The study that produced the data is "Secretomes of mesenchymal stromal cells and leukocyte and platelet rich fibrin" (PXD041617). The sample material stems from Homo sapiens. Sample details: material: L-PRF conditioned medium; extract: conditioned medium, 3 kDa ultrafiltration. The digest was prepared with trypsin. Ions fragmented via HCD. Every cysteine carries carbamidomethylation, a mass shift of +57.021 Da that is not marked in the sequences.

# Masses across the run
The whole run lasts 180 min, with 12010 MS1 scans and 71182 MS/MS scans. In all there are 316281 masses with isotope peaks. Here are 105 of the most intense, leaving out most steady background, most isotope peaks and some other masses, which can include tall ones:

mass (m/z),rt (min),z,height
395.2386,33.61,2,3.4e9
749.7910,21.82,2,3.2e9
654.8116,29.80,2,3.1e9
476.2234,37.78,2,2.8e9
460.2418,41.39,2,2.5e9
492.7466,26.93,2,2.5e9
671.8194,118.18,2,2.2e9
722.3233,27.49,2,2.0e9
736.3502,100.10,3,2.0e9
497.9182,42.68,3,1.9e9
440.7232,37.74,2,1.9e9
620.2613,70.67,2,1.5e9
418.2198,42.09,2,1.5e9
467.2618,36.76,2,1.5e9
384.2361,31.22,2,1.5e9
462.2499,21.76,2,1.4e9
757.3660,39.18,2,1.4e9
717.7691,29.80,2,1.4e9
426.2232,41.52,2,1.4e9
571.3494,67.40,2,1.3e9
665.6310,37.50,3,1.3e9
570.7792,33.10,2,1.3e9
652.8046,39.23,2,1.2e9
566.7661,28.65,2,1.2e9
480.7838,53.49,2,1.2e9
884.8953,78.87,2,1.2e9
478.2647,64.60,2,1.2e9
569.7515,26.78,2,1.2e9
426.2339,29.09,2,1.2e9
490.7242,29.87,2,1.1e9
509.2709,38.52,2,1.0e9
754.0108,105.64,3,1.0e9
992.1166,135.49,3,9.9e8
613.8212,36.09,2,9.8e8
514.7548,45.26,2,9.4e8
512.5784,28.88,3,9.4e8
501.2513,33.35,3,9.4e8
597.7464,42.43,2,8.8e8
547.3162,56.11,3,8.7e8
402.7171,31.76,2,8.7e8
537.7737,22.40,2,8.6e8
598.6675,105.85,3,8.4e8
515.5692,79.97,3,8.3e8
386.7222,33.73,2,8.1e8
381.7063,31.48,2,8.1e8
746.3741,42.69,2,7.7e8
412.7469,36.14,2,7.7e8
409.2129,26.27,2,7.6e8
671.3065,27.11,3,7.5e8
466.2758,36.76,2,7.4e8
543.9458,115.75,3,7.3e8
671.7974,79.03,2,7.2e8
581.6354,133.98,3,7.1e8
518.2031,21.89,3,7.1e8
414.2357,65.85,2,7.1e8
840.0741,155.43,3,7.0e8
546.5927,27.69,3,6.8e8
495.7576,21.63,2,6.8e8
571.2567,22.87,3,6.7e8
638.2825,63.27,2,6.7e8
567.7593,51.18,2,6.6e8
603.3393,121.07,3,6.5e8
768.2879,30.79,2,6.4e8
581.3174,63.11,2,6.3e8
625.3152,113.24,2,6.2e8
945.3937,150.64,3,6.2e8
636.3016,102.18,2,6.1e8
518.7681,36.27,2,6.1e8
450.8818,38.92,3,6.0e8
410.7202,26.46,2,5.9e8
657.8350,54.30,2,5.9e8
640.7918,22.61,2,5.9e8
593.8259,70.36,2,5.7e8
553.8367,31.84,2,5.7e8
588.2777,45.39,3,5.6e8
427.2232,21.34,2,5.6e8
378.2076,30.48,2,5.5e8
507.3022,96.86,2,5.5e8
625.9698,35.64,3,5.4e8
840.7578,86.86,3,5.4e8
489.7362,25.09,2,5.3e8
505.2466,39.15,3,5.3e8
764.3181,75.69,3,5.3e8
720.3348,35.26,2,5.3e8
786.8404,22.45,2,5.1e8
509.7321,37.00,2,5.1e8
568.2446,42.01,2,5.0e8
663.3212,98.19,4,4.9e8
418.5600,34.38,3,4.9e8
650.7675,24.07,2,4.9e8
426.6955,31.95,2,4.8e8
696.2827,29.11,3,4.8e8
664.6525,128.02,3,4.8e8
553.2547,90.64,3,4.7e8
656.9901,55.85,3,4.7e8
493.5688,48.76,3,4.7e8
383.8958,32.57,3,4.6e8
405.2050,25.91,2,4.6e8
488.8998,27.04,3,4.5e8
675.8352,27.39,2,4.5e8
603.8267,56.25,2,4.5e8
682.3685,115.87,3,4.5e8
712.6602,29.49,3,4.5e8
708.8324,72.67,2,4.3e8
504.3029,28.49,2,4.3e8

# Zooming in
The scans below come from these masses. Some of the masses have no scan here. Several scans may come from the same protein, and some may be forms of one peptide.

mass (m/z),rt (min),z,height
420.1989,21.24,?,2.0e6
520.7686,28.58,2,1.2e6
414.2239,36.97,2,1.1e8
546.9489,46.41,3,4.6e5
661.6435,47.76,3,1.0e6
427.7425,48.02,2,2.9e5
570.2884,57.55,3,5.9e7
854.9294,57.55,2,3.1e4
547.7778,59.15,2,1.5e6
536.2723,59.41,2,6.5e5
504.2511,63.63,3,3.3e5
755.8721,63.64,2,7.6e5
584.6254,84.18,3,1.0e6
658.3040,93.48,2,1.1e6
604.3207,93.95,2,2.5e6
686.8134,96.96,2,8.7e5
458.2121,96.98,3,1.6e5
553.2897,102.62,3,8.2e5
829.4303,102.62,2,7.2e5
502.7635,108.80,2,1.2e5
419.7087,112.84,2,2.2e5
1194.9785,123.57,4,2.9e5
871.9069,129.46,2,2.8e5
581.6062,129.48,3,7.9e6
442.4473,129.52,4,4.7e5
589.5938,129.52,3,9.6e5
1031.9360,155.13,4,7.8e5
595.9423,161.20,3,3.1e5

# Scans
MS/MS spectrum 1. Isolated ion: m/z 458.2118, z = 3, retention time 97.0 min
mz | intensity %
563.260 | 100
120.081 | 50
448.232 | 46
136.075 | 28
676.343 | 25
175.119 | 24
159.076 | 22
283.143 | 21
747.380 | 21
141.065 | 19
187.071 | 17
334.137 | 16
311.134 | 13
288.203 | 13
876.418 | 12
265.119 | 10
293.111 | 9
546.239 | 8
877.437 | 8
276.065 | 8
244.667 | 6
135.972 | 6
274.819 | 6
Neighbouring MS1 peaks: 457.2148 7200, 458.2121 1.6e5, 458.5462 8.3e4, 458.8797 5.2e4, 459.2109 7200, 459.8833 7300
Peaks accounted for: 175.119 y1, 288.203 y2, 448.232 y3, 563.260 y4, 676.343 y5, 747.380 y6, 876.418 y7, 187.071 b2, 334.137 b3, 546.239 y4-17, 159.076 a2, 265.119 internal YE-28, 276.065 internal DC, 293.111 internal YE, 120.081 imm. F, 136.075 imm. Y
Plausible peptides:
* GEFYEALDCLR: near certain
From: Alpha-1-acid glycoprotein 1 (ORM1, P02763)

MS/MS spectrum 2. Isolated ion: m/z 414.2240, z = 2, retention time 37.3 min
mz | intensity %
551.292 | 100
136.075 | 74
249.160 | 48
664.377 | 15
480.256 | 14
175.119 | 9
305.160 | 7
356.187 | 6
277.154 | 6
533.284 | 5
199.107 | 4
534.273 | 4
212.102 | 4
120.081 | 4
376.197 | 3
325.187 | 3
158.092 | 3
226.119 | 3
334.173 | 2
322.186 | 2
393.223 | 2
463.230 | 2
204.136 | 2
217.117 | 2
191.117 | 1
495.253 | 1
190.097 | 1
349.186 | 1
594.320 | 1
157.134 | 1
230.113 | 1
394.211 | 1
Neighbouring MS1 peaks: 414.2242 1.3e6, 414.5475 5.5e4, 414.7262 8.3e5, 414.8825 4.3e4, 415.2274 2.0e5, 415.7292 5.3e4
Peaks accounted for: 175.119 y1, 322.186 y2, 393.223 y3, 480.256 y4, 551.292 y5, 664.377 y6, 277.154 b2, 158.092 y1-17, 305.160 y2-17, 376.197 y3-17, 463.230 y4-17, 533.284 y5-18, 249.160 a2, 212.102 internal ASA-18, 230.113 internal ASA, 120.081 imm. F, 136.075 imm. Y
Plausible peptides:
* YIASAFR: near certain
From: Alpha-1-acid glycoprotein 1 (ORM1, P02763) (or a close relative)

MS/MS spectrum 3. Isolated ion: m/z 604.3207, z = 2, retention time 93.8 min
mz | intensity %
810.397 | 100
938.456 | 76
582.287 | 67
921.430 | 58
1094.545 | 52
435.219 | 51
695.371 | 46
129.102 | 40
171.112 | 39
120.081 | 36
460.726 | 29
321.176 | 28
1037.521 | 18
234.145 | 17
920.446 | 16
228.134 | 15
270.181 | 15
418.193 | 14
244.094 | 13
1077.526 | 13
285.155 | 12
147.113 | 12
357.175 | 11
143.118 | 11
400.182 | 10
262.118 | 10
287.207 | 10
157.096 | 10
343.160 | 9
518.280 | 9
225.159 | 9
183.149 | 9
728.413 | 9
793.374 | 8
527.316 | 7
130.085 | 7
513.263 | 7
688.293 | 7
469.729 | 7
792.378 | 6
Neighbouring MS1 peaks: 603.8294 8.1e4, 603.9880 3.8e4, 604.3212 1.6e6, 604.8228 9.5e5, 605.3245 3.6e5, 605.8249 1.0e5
Peaks accounted for: 147.113 y1, 234.145 y2, 321.176 y3, 435.219 y4, 582.287 y5, 695.371 y6, 810.397 y7, 938.456 y8, 469.729 y8(2+), 1037.521 y9, 1094.545 y10, 171.112 b2, 270.181 b3, 513.263 b5, 129.102 y1-18, 130.085 y1-17, 418.193 y4-17, 793.374 y7-17, 920.446 y8-18, 921.430 y8-17, 460.726 y8-18(2+), 1077.526 y10-17, 143.118 a2, 157.096 internal GV, 228.134 internal VQ, 244.094 internal QD, 262.118 internal FN, 285.155 internal GVQ, 343.160 internal VQD, 357.175 internal QDL, 400.182 internal GVQD, 120.081 imm. F
Plausible peptides:
* LGVQDLFNSSK: near certain
From: Leukocyte elastase inhibitor (SERPINB1, P30740)

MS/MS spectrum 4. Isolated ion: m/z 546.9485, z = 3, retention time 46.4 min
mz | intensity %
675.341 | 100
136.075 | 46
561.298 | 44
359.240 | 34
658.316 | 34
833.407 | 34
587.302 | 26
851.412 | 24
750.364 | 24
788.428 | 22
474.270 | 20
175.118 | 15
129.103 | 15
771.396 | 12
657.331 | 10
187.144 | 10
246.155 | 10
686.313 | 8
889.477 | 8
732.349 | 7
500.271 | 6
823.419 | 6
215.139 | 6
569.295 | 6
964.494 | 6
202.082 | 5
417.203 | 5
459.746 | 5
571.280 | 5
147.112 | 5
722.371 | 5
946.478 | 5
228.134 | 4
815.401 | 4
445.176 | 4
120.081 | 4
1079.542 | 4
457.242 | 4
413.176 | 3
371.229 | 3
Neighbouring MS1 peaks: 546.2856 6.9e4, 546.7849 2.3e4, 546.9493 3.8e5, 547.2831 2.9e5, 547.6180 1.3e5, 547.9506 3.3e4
Peaks accounted for: 175.118 y1, 246.155 y2, 359.240 y3, 474.270 y4, 561.298 y5, 675.341 y6, 788.428 y7, 889.477 y8, 371.229 b3, 500.271 b4, 587.302 b5, 750.364 b6, 851.412 b7, 964.494 b8, 457.242 y4-17, 657.331 y6-18, 658.316 y6-17, 771.396 y7-17, 569.295 b5-18, 732.349 b6-18, 833.407 b7-18, 417.203 b7-18(2+), 946.478 b8-18, 722.371 a6, 823.419 a7, 187.144 internal TL-28, 202.082 internal NS, 215.139 internal TL, 228.134 internal LN, 136.075 imm. Y
Plausible peptides:
* KLEESYTLNSDLAR: near certain
From: Leukocyte elastase inhibitor (SERPINB1, P30740)

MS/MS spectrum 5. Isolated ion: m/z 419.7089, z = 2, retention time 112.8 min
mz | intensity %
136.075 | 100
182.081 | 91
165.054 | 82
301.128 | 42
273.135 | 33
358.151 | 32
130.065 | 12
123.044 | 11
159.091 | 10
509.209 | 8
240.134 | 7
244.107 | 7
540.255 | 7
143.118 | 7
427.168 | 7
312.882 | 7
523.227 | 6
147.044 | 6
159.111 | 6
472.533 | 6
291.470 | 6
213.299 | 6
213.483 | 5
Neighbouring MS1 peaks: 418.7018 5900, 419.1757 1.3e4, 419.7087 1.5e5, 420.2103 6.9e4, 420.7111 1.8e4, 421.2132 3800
Peaks accounted for: 182.081 y1, 301.128 b2, 358.151 b3, 540.255 b5-18, 273.135 a2, 244.107 internal WG, 136.075 imm. Y, 159.091 imm. W
Plausible peptides:
* NWGLSVY: very likely
From: Alpha-1-acid glycoprotein 1 (ORM1, P02763)

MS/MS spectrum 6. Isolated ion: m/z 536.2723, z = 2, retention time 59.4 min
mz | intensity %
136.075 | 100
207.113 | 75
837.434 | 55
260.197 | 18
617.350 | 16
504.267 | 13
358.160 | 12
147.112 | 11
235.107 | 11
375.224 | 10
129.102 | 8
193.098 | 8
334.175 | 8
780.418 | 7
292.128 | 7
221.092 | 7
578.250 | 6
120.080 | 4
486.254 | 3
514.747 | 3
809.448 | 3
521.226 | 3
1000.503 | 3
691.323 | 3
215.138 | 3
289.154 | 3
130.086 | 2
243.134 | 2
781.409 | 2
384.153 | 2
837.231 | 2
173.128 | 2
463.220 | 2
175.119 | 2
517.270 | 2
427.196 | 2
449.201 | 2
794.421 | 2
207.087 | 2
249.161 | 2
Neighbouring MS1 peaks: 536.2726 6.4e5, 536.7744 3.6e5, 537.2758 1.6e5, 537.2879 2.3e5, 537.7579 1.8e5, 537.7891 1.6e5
Peaks accounted for: 147.112 y1, 260.197 y2, 375.224 y3, 504.267 y4, 617.350 y5, 780.418 y6, 837.434 y7, 1000.503 y8, 235.107 b2, 292.128 b3, 129.102 y1-18, 130.086 y1-17, 486.254 y4-18, 207.113 a2, 193.098 internal YG-28, 215.138 internal IE-28, 221.092 internal YG, 243.134 internal IE, 334.175 internal GYI, 358.160 internal IED, 384.153 internal YGY, 463.220 internal GYIE, 521.226 internal YIED, 136.075 imm. Y
Plausible peptides:
* AYGYIEDLK: near certain
From: Leukocyte elastase inhibitor (SERPINB1, P30740)

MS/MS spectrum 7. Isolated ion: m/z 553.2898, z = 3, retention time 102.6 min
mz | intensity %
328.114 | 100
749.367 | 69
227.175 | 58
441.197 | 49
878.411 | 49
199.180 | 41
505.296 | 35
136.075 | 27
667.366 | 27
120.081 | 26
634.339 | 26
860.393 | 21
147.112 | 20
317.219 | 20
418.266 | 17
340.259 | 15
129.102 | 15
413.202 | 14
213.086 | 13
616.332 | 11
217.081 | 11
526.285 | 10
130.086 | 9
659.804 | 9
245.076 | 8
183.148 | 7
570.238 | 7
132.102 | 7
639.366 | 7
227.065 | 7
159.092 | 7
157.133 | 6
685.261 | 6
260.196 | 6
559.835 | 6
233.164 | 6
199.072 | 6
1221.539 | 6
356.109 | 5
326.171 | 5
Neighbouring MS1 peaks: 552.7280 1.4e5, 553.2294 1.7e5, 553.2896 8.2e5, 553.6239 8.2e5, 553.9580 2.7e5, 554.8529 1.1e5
Peaks accounted for: 147.112 y1, 260.196 y2, 317.219 y3, 418.266 y4, 505.296 y5, 634.339 y6, 749.367 y7, 878.411 y8, 1221.539 y11, 659.804 y12(2+), 227.175 b2, 340.259 b3, 667.366 b6, 129.102 y1-18, 130.086 y1-17, 616.332 y6-18, 860.393 y8-18, 199.180 a2, 639.366 a6, 199.072 internal ES-18, 213.086 internal PD, 217.081 internal ES, 227.065 internal ED-18, 245.076 internal ED, 326.171 internal LPD, 328.114 internal PDD, 441.197 internal LPDD, 570.238 internal PDDIE
Plausible peptides:
* ILLPDDIEDESTGLK: near certain
From: Leukocyte elastase inhibitor (SERPINB1, P30740)

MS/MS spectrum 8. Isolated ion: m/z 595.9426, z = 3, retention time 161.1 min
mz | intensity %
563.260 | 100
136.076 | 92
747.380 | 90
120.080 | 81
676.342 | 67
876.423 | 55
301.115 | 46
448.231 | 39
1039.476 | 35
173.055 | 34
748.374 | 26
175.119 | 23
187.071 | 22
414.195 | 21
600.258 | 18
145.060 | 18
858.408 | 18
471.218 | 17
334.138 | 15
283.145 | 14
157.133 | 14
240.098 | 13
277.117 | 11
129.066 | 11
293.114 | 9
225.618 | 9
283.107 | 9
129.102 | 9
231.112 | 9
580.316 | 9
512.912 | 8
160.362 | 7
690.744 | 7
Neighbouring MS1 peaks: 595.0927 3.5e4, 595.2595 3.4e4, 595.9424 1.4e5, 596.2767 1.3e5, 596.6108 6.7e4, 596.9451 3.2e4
Compared with scan 1, the neutral mass is about 413.19 Da heavier. Shared peaks include scan 1's y1, y3, y4, y5, y6 and y7. Shifted by that mass: that scan's b2 to 600.258 (b5 here).
Peaks accounted for: 175.119 y1, 448.231 y3, 563.260 y4, 676.342 y5, 747.380 y6, 876.423 y7, 1039.476 y8, 173.055 b1, 301.115 b2, 414.195 b3, 471.218 b4, 600.258 b5, 858.408 y7-18, 283.107 b2-18, 145.060 a1, 187.071 internal GE, 277.117 internal EF, 293.114 internal YE, 334.138 internal GEF, 120.080 imm. F, 136.076 imm. Y
Plausible peptides:
* (carb)-EQLGEFYEALDCLR: very likely
From: Alpha-1-acid glycoprotein 1 (ORM1, P02763)

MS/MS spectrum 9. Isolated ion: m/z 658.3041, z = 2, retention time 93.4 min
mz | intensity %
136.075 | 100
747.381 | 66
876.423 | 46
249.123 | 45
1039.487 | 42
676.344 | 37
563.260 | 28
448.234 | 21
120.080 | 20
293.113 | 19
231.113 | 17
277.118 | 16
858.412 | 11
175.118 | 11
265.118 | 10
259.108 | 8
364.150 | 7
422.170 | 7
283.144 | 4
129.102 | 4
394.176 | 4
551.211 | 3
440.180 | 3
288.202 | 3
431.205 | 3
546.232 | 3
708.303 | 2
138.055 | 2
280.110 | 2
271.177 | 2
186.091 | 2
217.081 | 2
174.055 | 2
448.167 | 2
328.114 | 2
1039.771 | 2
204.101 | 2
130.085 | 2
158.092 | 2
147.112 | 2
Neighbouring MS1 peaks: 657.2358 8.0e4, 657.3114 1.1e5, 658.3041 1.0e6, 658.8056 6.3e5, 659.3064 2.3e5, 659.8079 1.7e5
Against scan 1, the neutral mass is about 57.02 Da lighter. The peaks in common include that scan's y1, y2, y3, y4, y5, y6 and y7. Shifted by that mass: scan 1's b3 to 277.118 (b2 here).
Peaks accounted for: 175.118 y1, 288.202 y2, 448.234 y3, 563.260 y4, 676.344 y5, 747.381 y6, 876.423 y7, 1039.487 y8, 277.118 b2, 440.180 b3, 158.092 y1-17, 271.177 y2-17, 431.205 y3-17, 546.232 y4-17, 858.412 y7-18, 259.108 b2-18, 422.170 b3-18, 551.211 b4-18, 249.123 a2, 265.118 internal YE-28, 293.113 internal YE, 364.150 internal YEA, 120.080 imm. F, 136.075 imm. Y
Plausible peptides:
* EFYEALDCLR: near certain
From: Alpha-1-acid glycoprotein 1 (ORM1, P02763)

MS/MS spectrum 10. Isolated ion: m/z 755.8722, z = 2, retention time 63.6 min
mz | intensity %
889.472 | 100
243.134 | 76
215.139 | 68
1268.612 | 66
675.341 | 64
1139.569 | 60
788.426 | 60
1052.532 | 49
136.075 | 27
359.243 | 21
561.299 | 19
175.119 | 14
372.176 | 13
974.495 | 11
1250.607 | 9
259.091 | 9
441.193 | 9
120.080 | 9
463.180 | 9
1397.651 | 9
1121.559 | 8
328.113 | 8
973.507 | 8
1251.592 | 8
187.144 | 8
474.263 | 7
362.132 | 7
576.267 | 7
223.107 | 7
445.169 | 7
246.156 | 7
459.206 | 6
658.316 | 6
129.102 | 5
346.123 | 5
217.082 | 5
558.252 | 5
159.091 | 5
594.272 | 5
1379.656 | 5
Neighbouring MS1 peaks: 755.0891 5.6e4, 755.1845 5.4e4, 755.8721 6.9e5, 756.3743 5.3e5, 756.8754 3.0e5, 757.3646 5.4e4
Compared with scan 4, the neutral mass is about 128.09 Da lighter. Shared peaks include scan 4's y1, y2, y3, y4, y5, y6, y7 and y8. Shifted by that mass: scan 4's b3 to 243.134 (b2 here), b4 to 372.176 (b3 here), b5 to 459.206 (b4 here).
Peaks accounted for: 175.119 y1, 246.156 y2, 359.243 y3, 474.263 y4, 561.299 y5, 675.341 y6, 788.426 y7, 889.472 y8, 1052.532 y9, 1139.569 y10, 1268.612 y11, 1397.651 y12, 243.134 b2, 372.176 b3, 459.206 b4, 658.316 y6-17, 1121.559 y10-18, 1250.607 y11-18, 1251.592 y11-17, 441.193 b4-18, 215.139 a2, 217.082 internal ES, 259.091 internal EE, 328.113 internal EES-18, 346.123 internal EES, 136.075 imm. Y
Plausible peptides:
* LEESYTLNSDLAR: near certain
From: Leukocyte elastase inhibitor (SERPINB1, P30740)

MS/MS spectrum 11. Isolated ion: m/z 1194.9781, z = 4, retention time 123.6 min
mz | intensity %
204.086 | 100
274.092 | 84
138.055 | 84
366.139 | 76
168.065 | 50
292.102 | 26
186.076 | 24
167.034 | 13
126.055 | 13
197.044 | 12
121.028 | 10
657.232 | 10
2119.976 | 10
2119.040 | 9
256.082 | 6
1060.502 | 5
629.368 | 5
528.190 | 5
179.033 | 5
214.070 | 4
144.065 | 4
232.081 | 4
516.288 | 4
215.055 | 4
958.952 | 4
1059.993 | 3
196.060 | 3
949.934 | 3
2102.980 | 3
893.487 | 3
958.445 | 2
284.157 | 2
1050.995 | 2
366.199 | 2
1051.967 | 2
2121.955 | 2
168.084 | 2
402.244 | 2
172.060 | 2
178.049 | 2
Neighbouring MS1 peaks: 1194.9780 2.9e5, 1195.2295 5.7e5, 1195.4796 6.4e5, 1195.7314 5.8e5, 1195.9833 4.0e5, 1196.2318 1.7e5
Peaks accounted for: 402.244 y3, 516.288 y4, 629.368 y5, 893.487 y7, 138.055 ox HexNAc fragment, 144.065 ox HexNAc fragment, 168.065 ox HexNAc-2H2O, 186.076 ox HexNAc-H2O, 204.086 ox HexNAc, 274.092 ox NeuAc-H2O, 292.102 ox NeuAc, 366.139 ox HexHexNAc, 528.190 ox Hex2HexNAc, 657.232 ox HexHexNAcNeuAc, 958.445 Y0(2+), 1059.993 Y1(2+), 958.952 Y0(2+) M+1, 1060.502 Y1(2+) M+1
Plausible peptides:
* QDQCIYN(HexNAc5Hex6NeuAc3)TTYLNVQR: very likely
From: Alpha-1-acid glycoprotein 1 (ORM1, P02763)

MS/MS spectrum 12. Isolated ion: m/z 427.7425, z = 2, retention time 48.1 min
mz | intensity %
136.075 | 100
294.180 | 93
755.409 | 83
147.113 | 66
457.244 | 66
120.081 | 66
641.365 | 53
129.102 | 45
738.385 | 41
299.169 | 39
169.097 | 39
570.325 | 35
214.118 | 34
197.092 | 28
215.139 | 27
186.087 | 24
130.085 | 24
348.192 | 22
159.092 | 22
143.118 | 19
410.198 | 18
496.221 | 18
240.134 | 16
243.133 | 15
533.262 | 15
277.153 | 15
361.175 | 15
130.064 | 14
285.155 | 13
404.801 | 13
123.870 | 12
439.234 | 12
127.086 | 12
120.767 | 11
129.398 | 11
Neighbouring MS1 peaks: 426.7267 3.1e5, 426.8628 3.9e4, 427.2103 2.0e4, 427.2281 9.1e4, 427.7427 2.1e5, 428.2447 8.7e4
Peaks accounted for: 147.113 y1, 294.180 y2, 457.244 y3, 570.325 y4, 641.365 y5, 755.409 y6, 214.118 b2, 285.155 b3, 129.102 y1-18, 130.085 y1-17, 277.153 y2-17, 439.234 y3-18, 738.385 y6-17, 197.092 b2-17, 186.087 internal NA, 299.169 internal NAI, 348.192 internal AIY, 120.081 imm. F, 136.075 imm. Y
Plausible peptides:
* VNAIYFK: toss-up
* VNALYFK: toss-up
From: Leukocyte elastase inhibitor (SERPINB1, P30740) (or a close relative)

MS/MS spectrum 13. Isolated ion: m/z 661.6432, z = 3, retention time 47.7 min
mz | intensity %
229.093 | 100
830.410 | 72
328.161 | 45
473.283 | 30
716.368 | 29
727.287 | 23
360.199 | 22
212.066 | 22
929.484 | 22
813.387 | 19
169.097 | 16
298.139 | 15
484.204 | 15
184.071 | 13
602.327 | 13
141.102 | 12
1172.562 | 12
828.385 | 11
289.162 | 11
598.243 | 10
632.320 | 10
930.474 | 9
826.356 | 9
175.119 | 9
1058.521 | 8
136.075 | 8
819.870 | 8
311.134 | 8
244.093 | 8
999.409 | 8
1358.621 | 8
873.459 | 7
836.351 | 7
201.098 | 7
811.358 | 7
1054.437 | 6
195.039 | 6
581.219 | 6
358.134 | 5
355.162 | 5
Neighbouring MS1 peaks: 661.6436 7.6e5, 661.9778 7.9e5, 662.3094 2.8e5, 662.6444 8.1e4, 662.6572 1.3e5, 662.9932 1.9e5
Peaks accounted for: 175.119 y1, 289.162 y2, 360.199 y3, 473.283 y4, 602.327 y5, 716.368 y6, 830.410 y7, 929.484 y8, 1058.521 y9, 1172.562 y10, 1358.621 y12, 828.385 y15(2+), 229.093 b2, 328.161 b3, 811.358 b8, 1054.437 b10, 813.387 y7-17, 819.870 y15-17(2+), 212.066 b2-17, 311.134 b3-17, 201.098 a2, 141.102 internal PA-28, 169.097 internal PA, 244.093 internal EN, 298.139 internal PAE, 355.162 internal PAEG, 358.134 internal NNE, 484.204 internal PAEGE, 598.243 internal PAEGEN
Plausible peptides:
* NNVPAEGENEVNNELANR: near certain
From: CYFIP-related Rac1 interactor B (CYRIB, Q9NUQ9)

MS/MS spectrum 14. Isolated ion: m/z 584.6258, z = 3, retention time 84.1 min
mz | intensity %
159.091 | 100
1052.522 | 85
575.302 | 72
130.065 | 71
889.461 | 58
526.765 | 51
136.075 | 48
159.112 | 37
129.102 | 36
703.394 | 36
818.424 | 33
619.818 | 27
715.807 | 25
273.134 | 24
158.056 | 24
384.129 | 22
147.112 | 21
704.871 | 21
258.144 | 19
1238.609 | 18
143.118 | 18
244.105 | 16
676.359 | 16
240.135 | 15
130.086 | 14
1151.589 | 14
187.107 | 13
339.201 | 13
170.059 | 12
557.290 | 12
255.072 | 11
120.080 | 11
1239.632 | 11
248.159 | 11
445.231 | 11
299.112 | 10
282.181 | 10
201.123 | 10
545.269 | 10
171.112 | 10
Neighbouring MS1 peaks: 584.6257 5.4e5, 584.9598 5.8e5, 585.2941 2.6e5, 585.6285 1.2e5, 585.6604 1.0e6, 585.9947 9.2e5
Peaks accounted for: 147.112 y1, 248.159 y2, 575.302 y5, 703.394 y6, 818.424 y7, 889.461 y8, 445.231 y8(2+), 1052.522 y9, 526.765 y9(2+), 1151.589 y10, 1238.609 y11, 619.818 y11(2+), 676.359 y12(2+), 704.871 y13(2+), 158.056 b1, 129.102 y1-18, 130.086 y1-17, 557.290 y5-18, 384.129 b3-17, 143.118 internal GL-28, 159.112 internal SV-28, 171.112 internal GL, 187.107 internal SV, 201.123 internal LS, 240.135 internal GLS-18, 258.144 internal GLS, 136.075 imm. Y, 159.091 imm. W
Plausible peptides:
* (carb)-NWGLSVYADKPETTK: very likely
From: Alpha-1-acid glycoprotein 1 (ORM1, P02763)

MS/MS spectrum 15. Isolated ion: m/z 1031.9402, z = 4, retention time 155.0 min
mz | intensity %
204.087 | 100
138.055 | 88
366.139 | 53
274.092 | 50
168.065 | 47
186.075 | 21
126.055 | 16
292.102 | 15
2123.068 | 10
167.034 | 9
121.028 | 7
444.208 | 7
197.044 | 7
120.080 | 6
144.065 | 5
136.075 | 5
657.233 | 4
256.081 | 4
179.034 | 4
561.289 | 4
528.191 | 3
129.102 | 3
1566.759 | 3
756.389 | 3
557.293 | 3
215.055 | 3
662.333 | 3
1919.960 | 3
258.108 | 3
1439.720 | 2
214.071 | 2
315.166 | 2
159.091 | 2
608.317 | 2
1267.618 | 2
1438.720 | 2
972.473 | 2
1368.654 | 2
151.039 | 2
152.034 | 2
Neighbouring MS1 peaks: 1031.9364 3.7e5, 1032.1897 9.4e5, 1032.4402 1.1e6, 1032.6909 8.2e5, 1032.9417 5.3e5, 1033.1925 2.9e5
Peaks accounted for: 315.166 b3, 444.208 b4, 557.293 b5, 756.389 b7, 129.102 y1-18, 138.055 ox HexNAc fragment, 144.065 ox HexNAc fragment, 168.065 ox HexNAc-2H2O, 186.075 ox HexNAc-H2O, 204.087 ox HexNAc, 274.092 ox NeuAc-H2O, 292.102 ox NeuAc, 366.139 ox HexHexNAc, 528.191 ox Hex2HexNAc, 657.233 ox HexHexNAcNeuAc, 1919.960 Y0, 2123.068 Y1, 258.108 internal QE, 120.080 imm. F, 136.075 imm. Y
Plausible peptides:
* SVQEIQATFFYFTPN(HexNAc4Hex5NeuAc2)K: very likely
From: Alpha-1-acid glycoprotein 1 (ORM1, P02763) (or a close relative)

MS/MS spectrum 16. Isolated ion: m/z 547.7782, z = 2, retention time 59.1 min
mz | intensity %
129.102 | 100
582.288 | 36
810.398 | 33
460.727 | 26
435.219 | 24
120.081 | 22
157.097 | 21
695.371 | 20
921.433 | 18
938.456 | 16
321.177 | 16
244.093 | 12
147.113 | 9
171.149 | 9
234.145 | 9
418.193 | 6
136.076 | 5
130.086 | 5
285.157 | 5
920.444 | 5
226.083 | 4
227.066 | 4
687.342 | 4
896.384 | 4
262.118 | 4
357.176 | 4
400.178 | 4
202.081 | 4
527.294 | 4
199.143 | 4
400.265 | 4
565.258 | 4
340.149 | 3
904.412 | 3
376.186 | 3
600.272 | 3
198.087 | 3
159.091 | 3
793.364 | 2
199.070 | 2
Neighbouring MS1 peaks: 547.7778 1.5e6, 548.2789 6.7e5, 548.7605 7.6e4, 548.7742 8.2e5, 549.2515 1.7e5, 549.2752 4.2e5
Against scan 3, the neutral mass is about 113.09 Da lighter. Shared peaks include scan 3's y1, y2, y3, y4, y5, y6, y7 and y8. Shifted by that mass: that scan's b3 to 157.097 (b2 here), b5 to 400.178 (b4 here).
Peaks accounted for: 147.113 y1, 234.145 y2, 321.177 y3, 435.219 y4, 582.288 y5, 695.371 y6, 810.398 y7, 938.456 y8, 157.097 b2, 285.157 b3, 400.178 b4, 130.086 y1-17, 418.193 y4-17, 565.258 y5-17, 793.364 y7-17, 920.444 y8-18, 921.433 y8-17, 460.727 y8-18(2+), 129.102 a2, 202.081 internal NS, 244.093 internal QD, 262.118 internal FN, 357.176 internal QDL, 376.186 internal DLF, 120.081 imm. F
Plausible peptides:
* GVQDLFNSSK: near certain
From: Leukocyte elastase inhibitor (SERPINB1, P30740)

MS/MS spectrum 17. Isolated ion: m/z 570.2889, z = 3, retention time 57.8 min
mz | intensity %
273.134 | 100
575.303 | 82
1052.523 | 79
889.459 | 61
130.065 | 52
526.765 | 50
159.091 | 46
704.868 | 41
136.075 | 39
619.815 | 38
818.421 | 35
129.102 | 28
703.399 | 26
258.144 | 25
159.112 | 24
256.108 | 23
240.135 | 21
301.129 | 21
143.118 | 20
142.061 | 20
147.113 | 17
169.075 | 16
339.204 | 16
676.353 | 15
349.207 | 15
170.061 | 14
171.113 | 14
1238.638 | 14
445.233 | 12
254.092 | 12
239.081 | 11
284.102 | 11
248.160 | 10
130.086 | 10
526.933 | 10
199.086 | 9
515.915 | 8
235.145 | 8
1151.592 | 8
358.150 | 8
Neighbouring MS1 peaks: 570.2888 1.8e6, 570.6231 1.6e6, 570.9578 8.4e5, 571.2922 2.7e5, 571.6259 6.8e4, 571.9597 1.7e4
Against scan 14, this peptide measures about 43.01 Da lighter. The peaks in common include scan 14's y8, y8(2+), y9, y9(2+), y10, y11(2+), y12(2+) and y13(2+).
Peaks accounted for: 147.113 y1, 248.160 y2, 349.207 y3, 575.303 y5, 703.399 y6, 818.421 y7, 889.459 y8, 445.233 y8(2+), 1052.523 y9, 526.765 y9(2+), 1151.592 y10, 619.815 y11(2+), 676.353 y12(2+), 704.868 y13(2+), 301.129 b2, 358.150 b3, 129.102 y1-18, 130.086 y1-17, 284.102 b2-17, 273.134 a2, 143.118 internal GL-28, 171.113 internal GL, 240.135 internal GLS-18, 258.144 internal GLS, 136.075 imm. Y, 159.091 imm. W
Plausible peptides:
* NWGLSVYADKPETTK: near certain
From: Alpha-1-acid glycoprotein 1 (ORM1, P02763)

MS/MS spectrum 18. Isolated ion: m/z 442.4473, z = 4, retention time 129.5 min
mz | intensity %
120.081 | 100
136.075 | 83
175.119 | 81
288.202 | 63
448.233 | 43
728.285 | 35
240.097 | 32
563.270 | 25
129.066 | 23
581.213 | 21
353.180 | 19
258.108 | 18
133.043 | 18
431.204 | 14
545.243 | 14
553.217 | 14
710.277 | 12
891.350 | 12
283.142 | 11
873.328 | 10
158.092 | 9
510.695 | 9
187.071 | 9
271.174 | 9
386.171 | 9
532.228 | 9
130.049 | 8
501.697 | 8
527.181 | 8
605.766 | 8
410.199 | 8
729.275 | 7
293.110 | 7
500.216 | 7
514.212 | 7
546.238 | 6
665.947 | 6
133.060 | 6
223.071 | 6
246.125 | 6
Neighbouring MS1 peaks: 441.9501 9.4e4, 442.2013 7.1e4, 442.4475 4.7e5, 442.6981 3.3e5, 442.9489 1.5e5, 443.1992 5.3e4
Against scan 8, this peptide measures about 19.05 Da lighter. The peaks in common include scan 8's y1 and y3. Shifted by that mass: scan 8's b5 to 581.213.
Peaks accounted for: 175.119 y1, 288.202 y2, 448.233 y3, 258.108 b2, 581.213 b5, 728.285 b6, 891.350 b7, 158.092 y1-17, 271.174 y2-17, 431.204 y3-17, 545.243 y4-18, 546.238 y4-17, 240.097 b2-18, 353.180 b3-18, 410.199 b4-18, 710.277 b6-18, 873.328 b7-18, 553.217 a5, 120.081 imm. F, 133.043 imm. C(cam), 136.075 imm. Y
Plausible peptides:
* EQLGEFYEALDCLR with an aluminium ion in place of three protons (+23.958 Da) (unlocalised): very likely
From: Alpha-1-acid glycoprotein 1 (ORM1, P02763)

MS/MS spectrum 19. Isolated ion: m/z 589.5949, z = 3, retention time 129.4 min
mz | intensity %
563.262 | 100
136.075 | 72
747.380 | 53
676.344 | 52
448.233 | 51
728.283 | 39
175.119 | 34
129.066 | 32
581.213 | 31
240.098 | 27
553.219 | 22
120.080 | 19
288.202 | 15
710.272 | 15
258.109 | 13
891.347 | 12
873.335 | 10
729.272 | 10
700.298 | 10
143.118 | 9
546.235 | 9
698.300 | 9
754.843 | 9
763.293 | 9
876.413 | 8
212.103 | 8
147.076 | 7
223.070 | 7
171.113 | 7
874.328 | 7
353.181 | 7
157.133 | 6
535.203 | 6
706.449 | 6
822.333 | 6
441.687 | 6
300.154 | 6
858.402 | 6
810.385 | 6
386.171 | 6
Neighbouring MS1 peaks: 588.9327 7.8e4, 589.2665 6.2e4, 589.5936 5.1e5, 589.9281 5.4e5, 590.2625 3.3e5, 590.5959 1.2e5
Peaks accounted for: no ion series assigned
Plausible peptides: unidentified

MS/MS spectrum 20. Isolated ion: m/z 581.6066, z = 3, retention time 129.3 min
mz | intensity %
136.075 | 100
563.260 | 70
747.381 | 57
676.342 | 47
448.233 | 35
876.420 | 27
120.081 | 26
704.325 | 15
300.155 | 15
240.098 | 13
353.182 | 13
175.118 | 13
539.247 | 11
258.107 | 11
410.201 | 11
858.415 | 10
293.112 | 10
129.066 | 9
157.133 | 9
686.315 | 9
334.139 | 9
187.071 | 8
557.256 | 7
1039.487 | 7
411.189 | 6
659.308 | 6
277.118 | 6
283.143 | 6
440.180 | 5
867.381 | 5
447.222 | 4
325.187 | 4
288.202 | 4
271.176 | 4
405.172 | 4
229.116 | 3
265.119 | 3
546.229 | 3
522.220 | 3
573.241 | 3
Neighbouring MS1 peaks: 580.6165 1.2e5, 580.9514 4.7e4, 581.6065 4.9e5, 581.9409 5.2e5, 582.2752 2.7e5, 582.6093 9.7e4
Relative to scan 18, this peptide measures about 23.96 Da lighter. The peaks in common include scan 18's b2, y1, y2 and y3. Shifted by that mass: scan 18's b5 to 557.256, b6 to 704.325, b7 to 867.381.
Peaks accounted for: 175.118 y1, 288.202 y2, 448.233 y3, 563.260 y4, 676.342 y5, 747.381 y6, 876.420 y7, 1039.487 y8, 258.107 b2, 557.256 b5, 704.325 b6, 867.381 b7, 271.176 y2-17, 546.229 y4-17, 858.415 y7-18, 240.098 b2-18, 353.182 b3-18, 410.201 b4-18, 411.189 b4-17, 539.247 b5-18, 686.315 b6-18, 187.071 internal GE, 229.116 internal LD, 265.119 internal YE-28, 277.118 internal EF, 293.112 internal YE, 300.155 internal LGE, 334.139 internal GEF, 440.180 internal EFY, 447.222 internal LGEF, 120.081 imm. F, 136.075 imm. Y
Plausible peptides:
* EQLGEFYEALDCLR: near certain
From: Alpha-1-acid glycoprotein 1 (ORM1, P02763)

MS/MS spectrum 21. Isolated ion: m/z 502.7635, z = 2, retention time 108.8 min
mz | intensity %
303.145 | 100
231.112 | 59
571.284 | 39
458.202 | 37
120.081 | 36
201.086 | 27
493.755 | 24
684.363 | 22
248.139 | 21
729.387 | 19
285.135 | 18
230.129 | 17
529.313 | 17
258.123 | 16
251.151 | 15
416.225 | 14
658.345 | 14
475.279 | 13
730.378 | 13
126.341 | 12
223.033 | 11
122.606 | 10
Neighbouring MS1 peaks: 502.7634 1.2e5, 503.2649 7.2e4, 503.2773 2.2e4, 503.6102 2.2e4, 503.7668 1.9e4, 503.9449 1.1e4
Peaks accounted for: 303.145 y2, 416.225 y3, 529.313 y4, 658.345 y5, 729.387 y6, 258.123 b2-18, 458.202 b4-18, 571.284 b5-18, 684.363 b6-18, 248.139 a2, 493.755 parent-18(2+), 201.086 internal AE, 120.081 imm. F
Plausible peptides:
* QFAEILHF: near certain
From: CYFIP-related Rac1 interactor B (CYRIB, Q9NUQ9)

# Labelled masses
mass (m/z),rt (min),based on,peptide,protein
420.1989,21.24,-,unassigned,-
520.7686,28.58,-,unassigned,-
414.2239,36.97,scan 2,YIASAFR,ORM1 (or a close relative)
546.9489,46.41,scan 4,KLEESYTLNSDLAR,SERPINB1
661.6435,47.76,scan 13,NNVPAEGENEVNNELANR,CYRIB
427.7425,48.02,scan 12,VNAIYFK (I or L uncertain),SERPINB1 (or a close relative)
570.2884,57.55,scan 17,NWGLSVYADKPETTK,ORM1
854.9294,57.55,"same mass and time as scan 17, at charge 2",NWGLSVYADKPETTK,ORM1
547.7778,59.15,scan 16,GVQDLFNSSK,SERPINB1
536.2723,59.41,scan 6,AYGYIEDLK,SERPINB1
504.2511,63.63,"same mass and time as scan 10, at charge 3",LEESYTLNSDLAR,SERPINB1
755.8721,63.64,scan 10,LEESYTLNSDLAR,SERPINB1
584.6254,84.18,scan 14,(carb)-NWGLSVYADKPETTK,ORM1
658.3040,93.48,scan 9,EFYEALDCLR,ORM1
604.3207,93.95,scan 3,LGVQDLFNSSK,SERPINB1
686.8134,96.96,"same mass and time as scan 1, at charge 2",GEFYEALDCLR,ORM1
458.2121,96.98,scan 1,GEFYEALDCLR,ORM1
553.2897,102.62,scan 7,ILLPDDIEDESTGLK,SERPINB1
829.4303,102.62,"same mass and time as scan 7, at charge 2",ILLPDDIEDESTGLK,SERPINB1
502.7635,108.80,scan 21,QFAEILHF,CYRIB
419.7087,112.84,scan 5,NWGLSVY,ORM1
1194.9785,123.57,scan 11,QDQCIYN(HexNAc5Hex6NeuAc3)TTYLNVQR,ORM1
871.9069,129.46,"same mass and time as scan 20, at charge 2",EQLGEFYEALDCLR,ORM1
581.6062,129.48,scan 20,EQLGEFYEALDCLR,ORM1
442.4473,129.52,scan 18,EQLGEFYEALDCLR with an aluminium ion in place of three protons (+23.958 Da) (unlocalised),ORM1
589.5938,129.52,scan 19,unassigned,-
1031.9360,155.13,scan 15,SVQEIQATFFYFTPN(HexNAc4Hex5NeuAc2)K,ORM1 (or a close relative)
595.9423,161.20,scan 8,(carb)-EQLGEFYEALDCLR,ORM1

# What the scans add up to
- Scans 1, 2, 5, 8, 9, 11, 14, 15, 17, 18 and 20: 8 peptides of Alpha-1-acid glycoprotein 1 (ORM1, P02763). These scans cover residues 45-51, 58-73, 87-101 and 139-167 of its 201 residues. 2 of the peptides could also come from a close relative.
- Scans 3, 4, 6, 7, 10, 12 and 16: 7 peptides of Leukocyte elastase inhibitor (SERPINB1, P30740). These scans cover residues 162-168, 205-213, 230-244 and 277-301 of its 379 residues. 1 of the peptides could also come from a close relative.
- Scans 13 and 21: 2 peptides of CYFIP-related Rac1 interactor B (CYRIB, Q9NUQ9). These scans cover residues 131-138 and 169-186 of its 324 residues.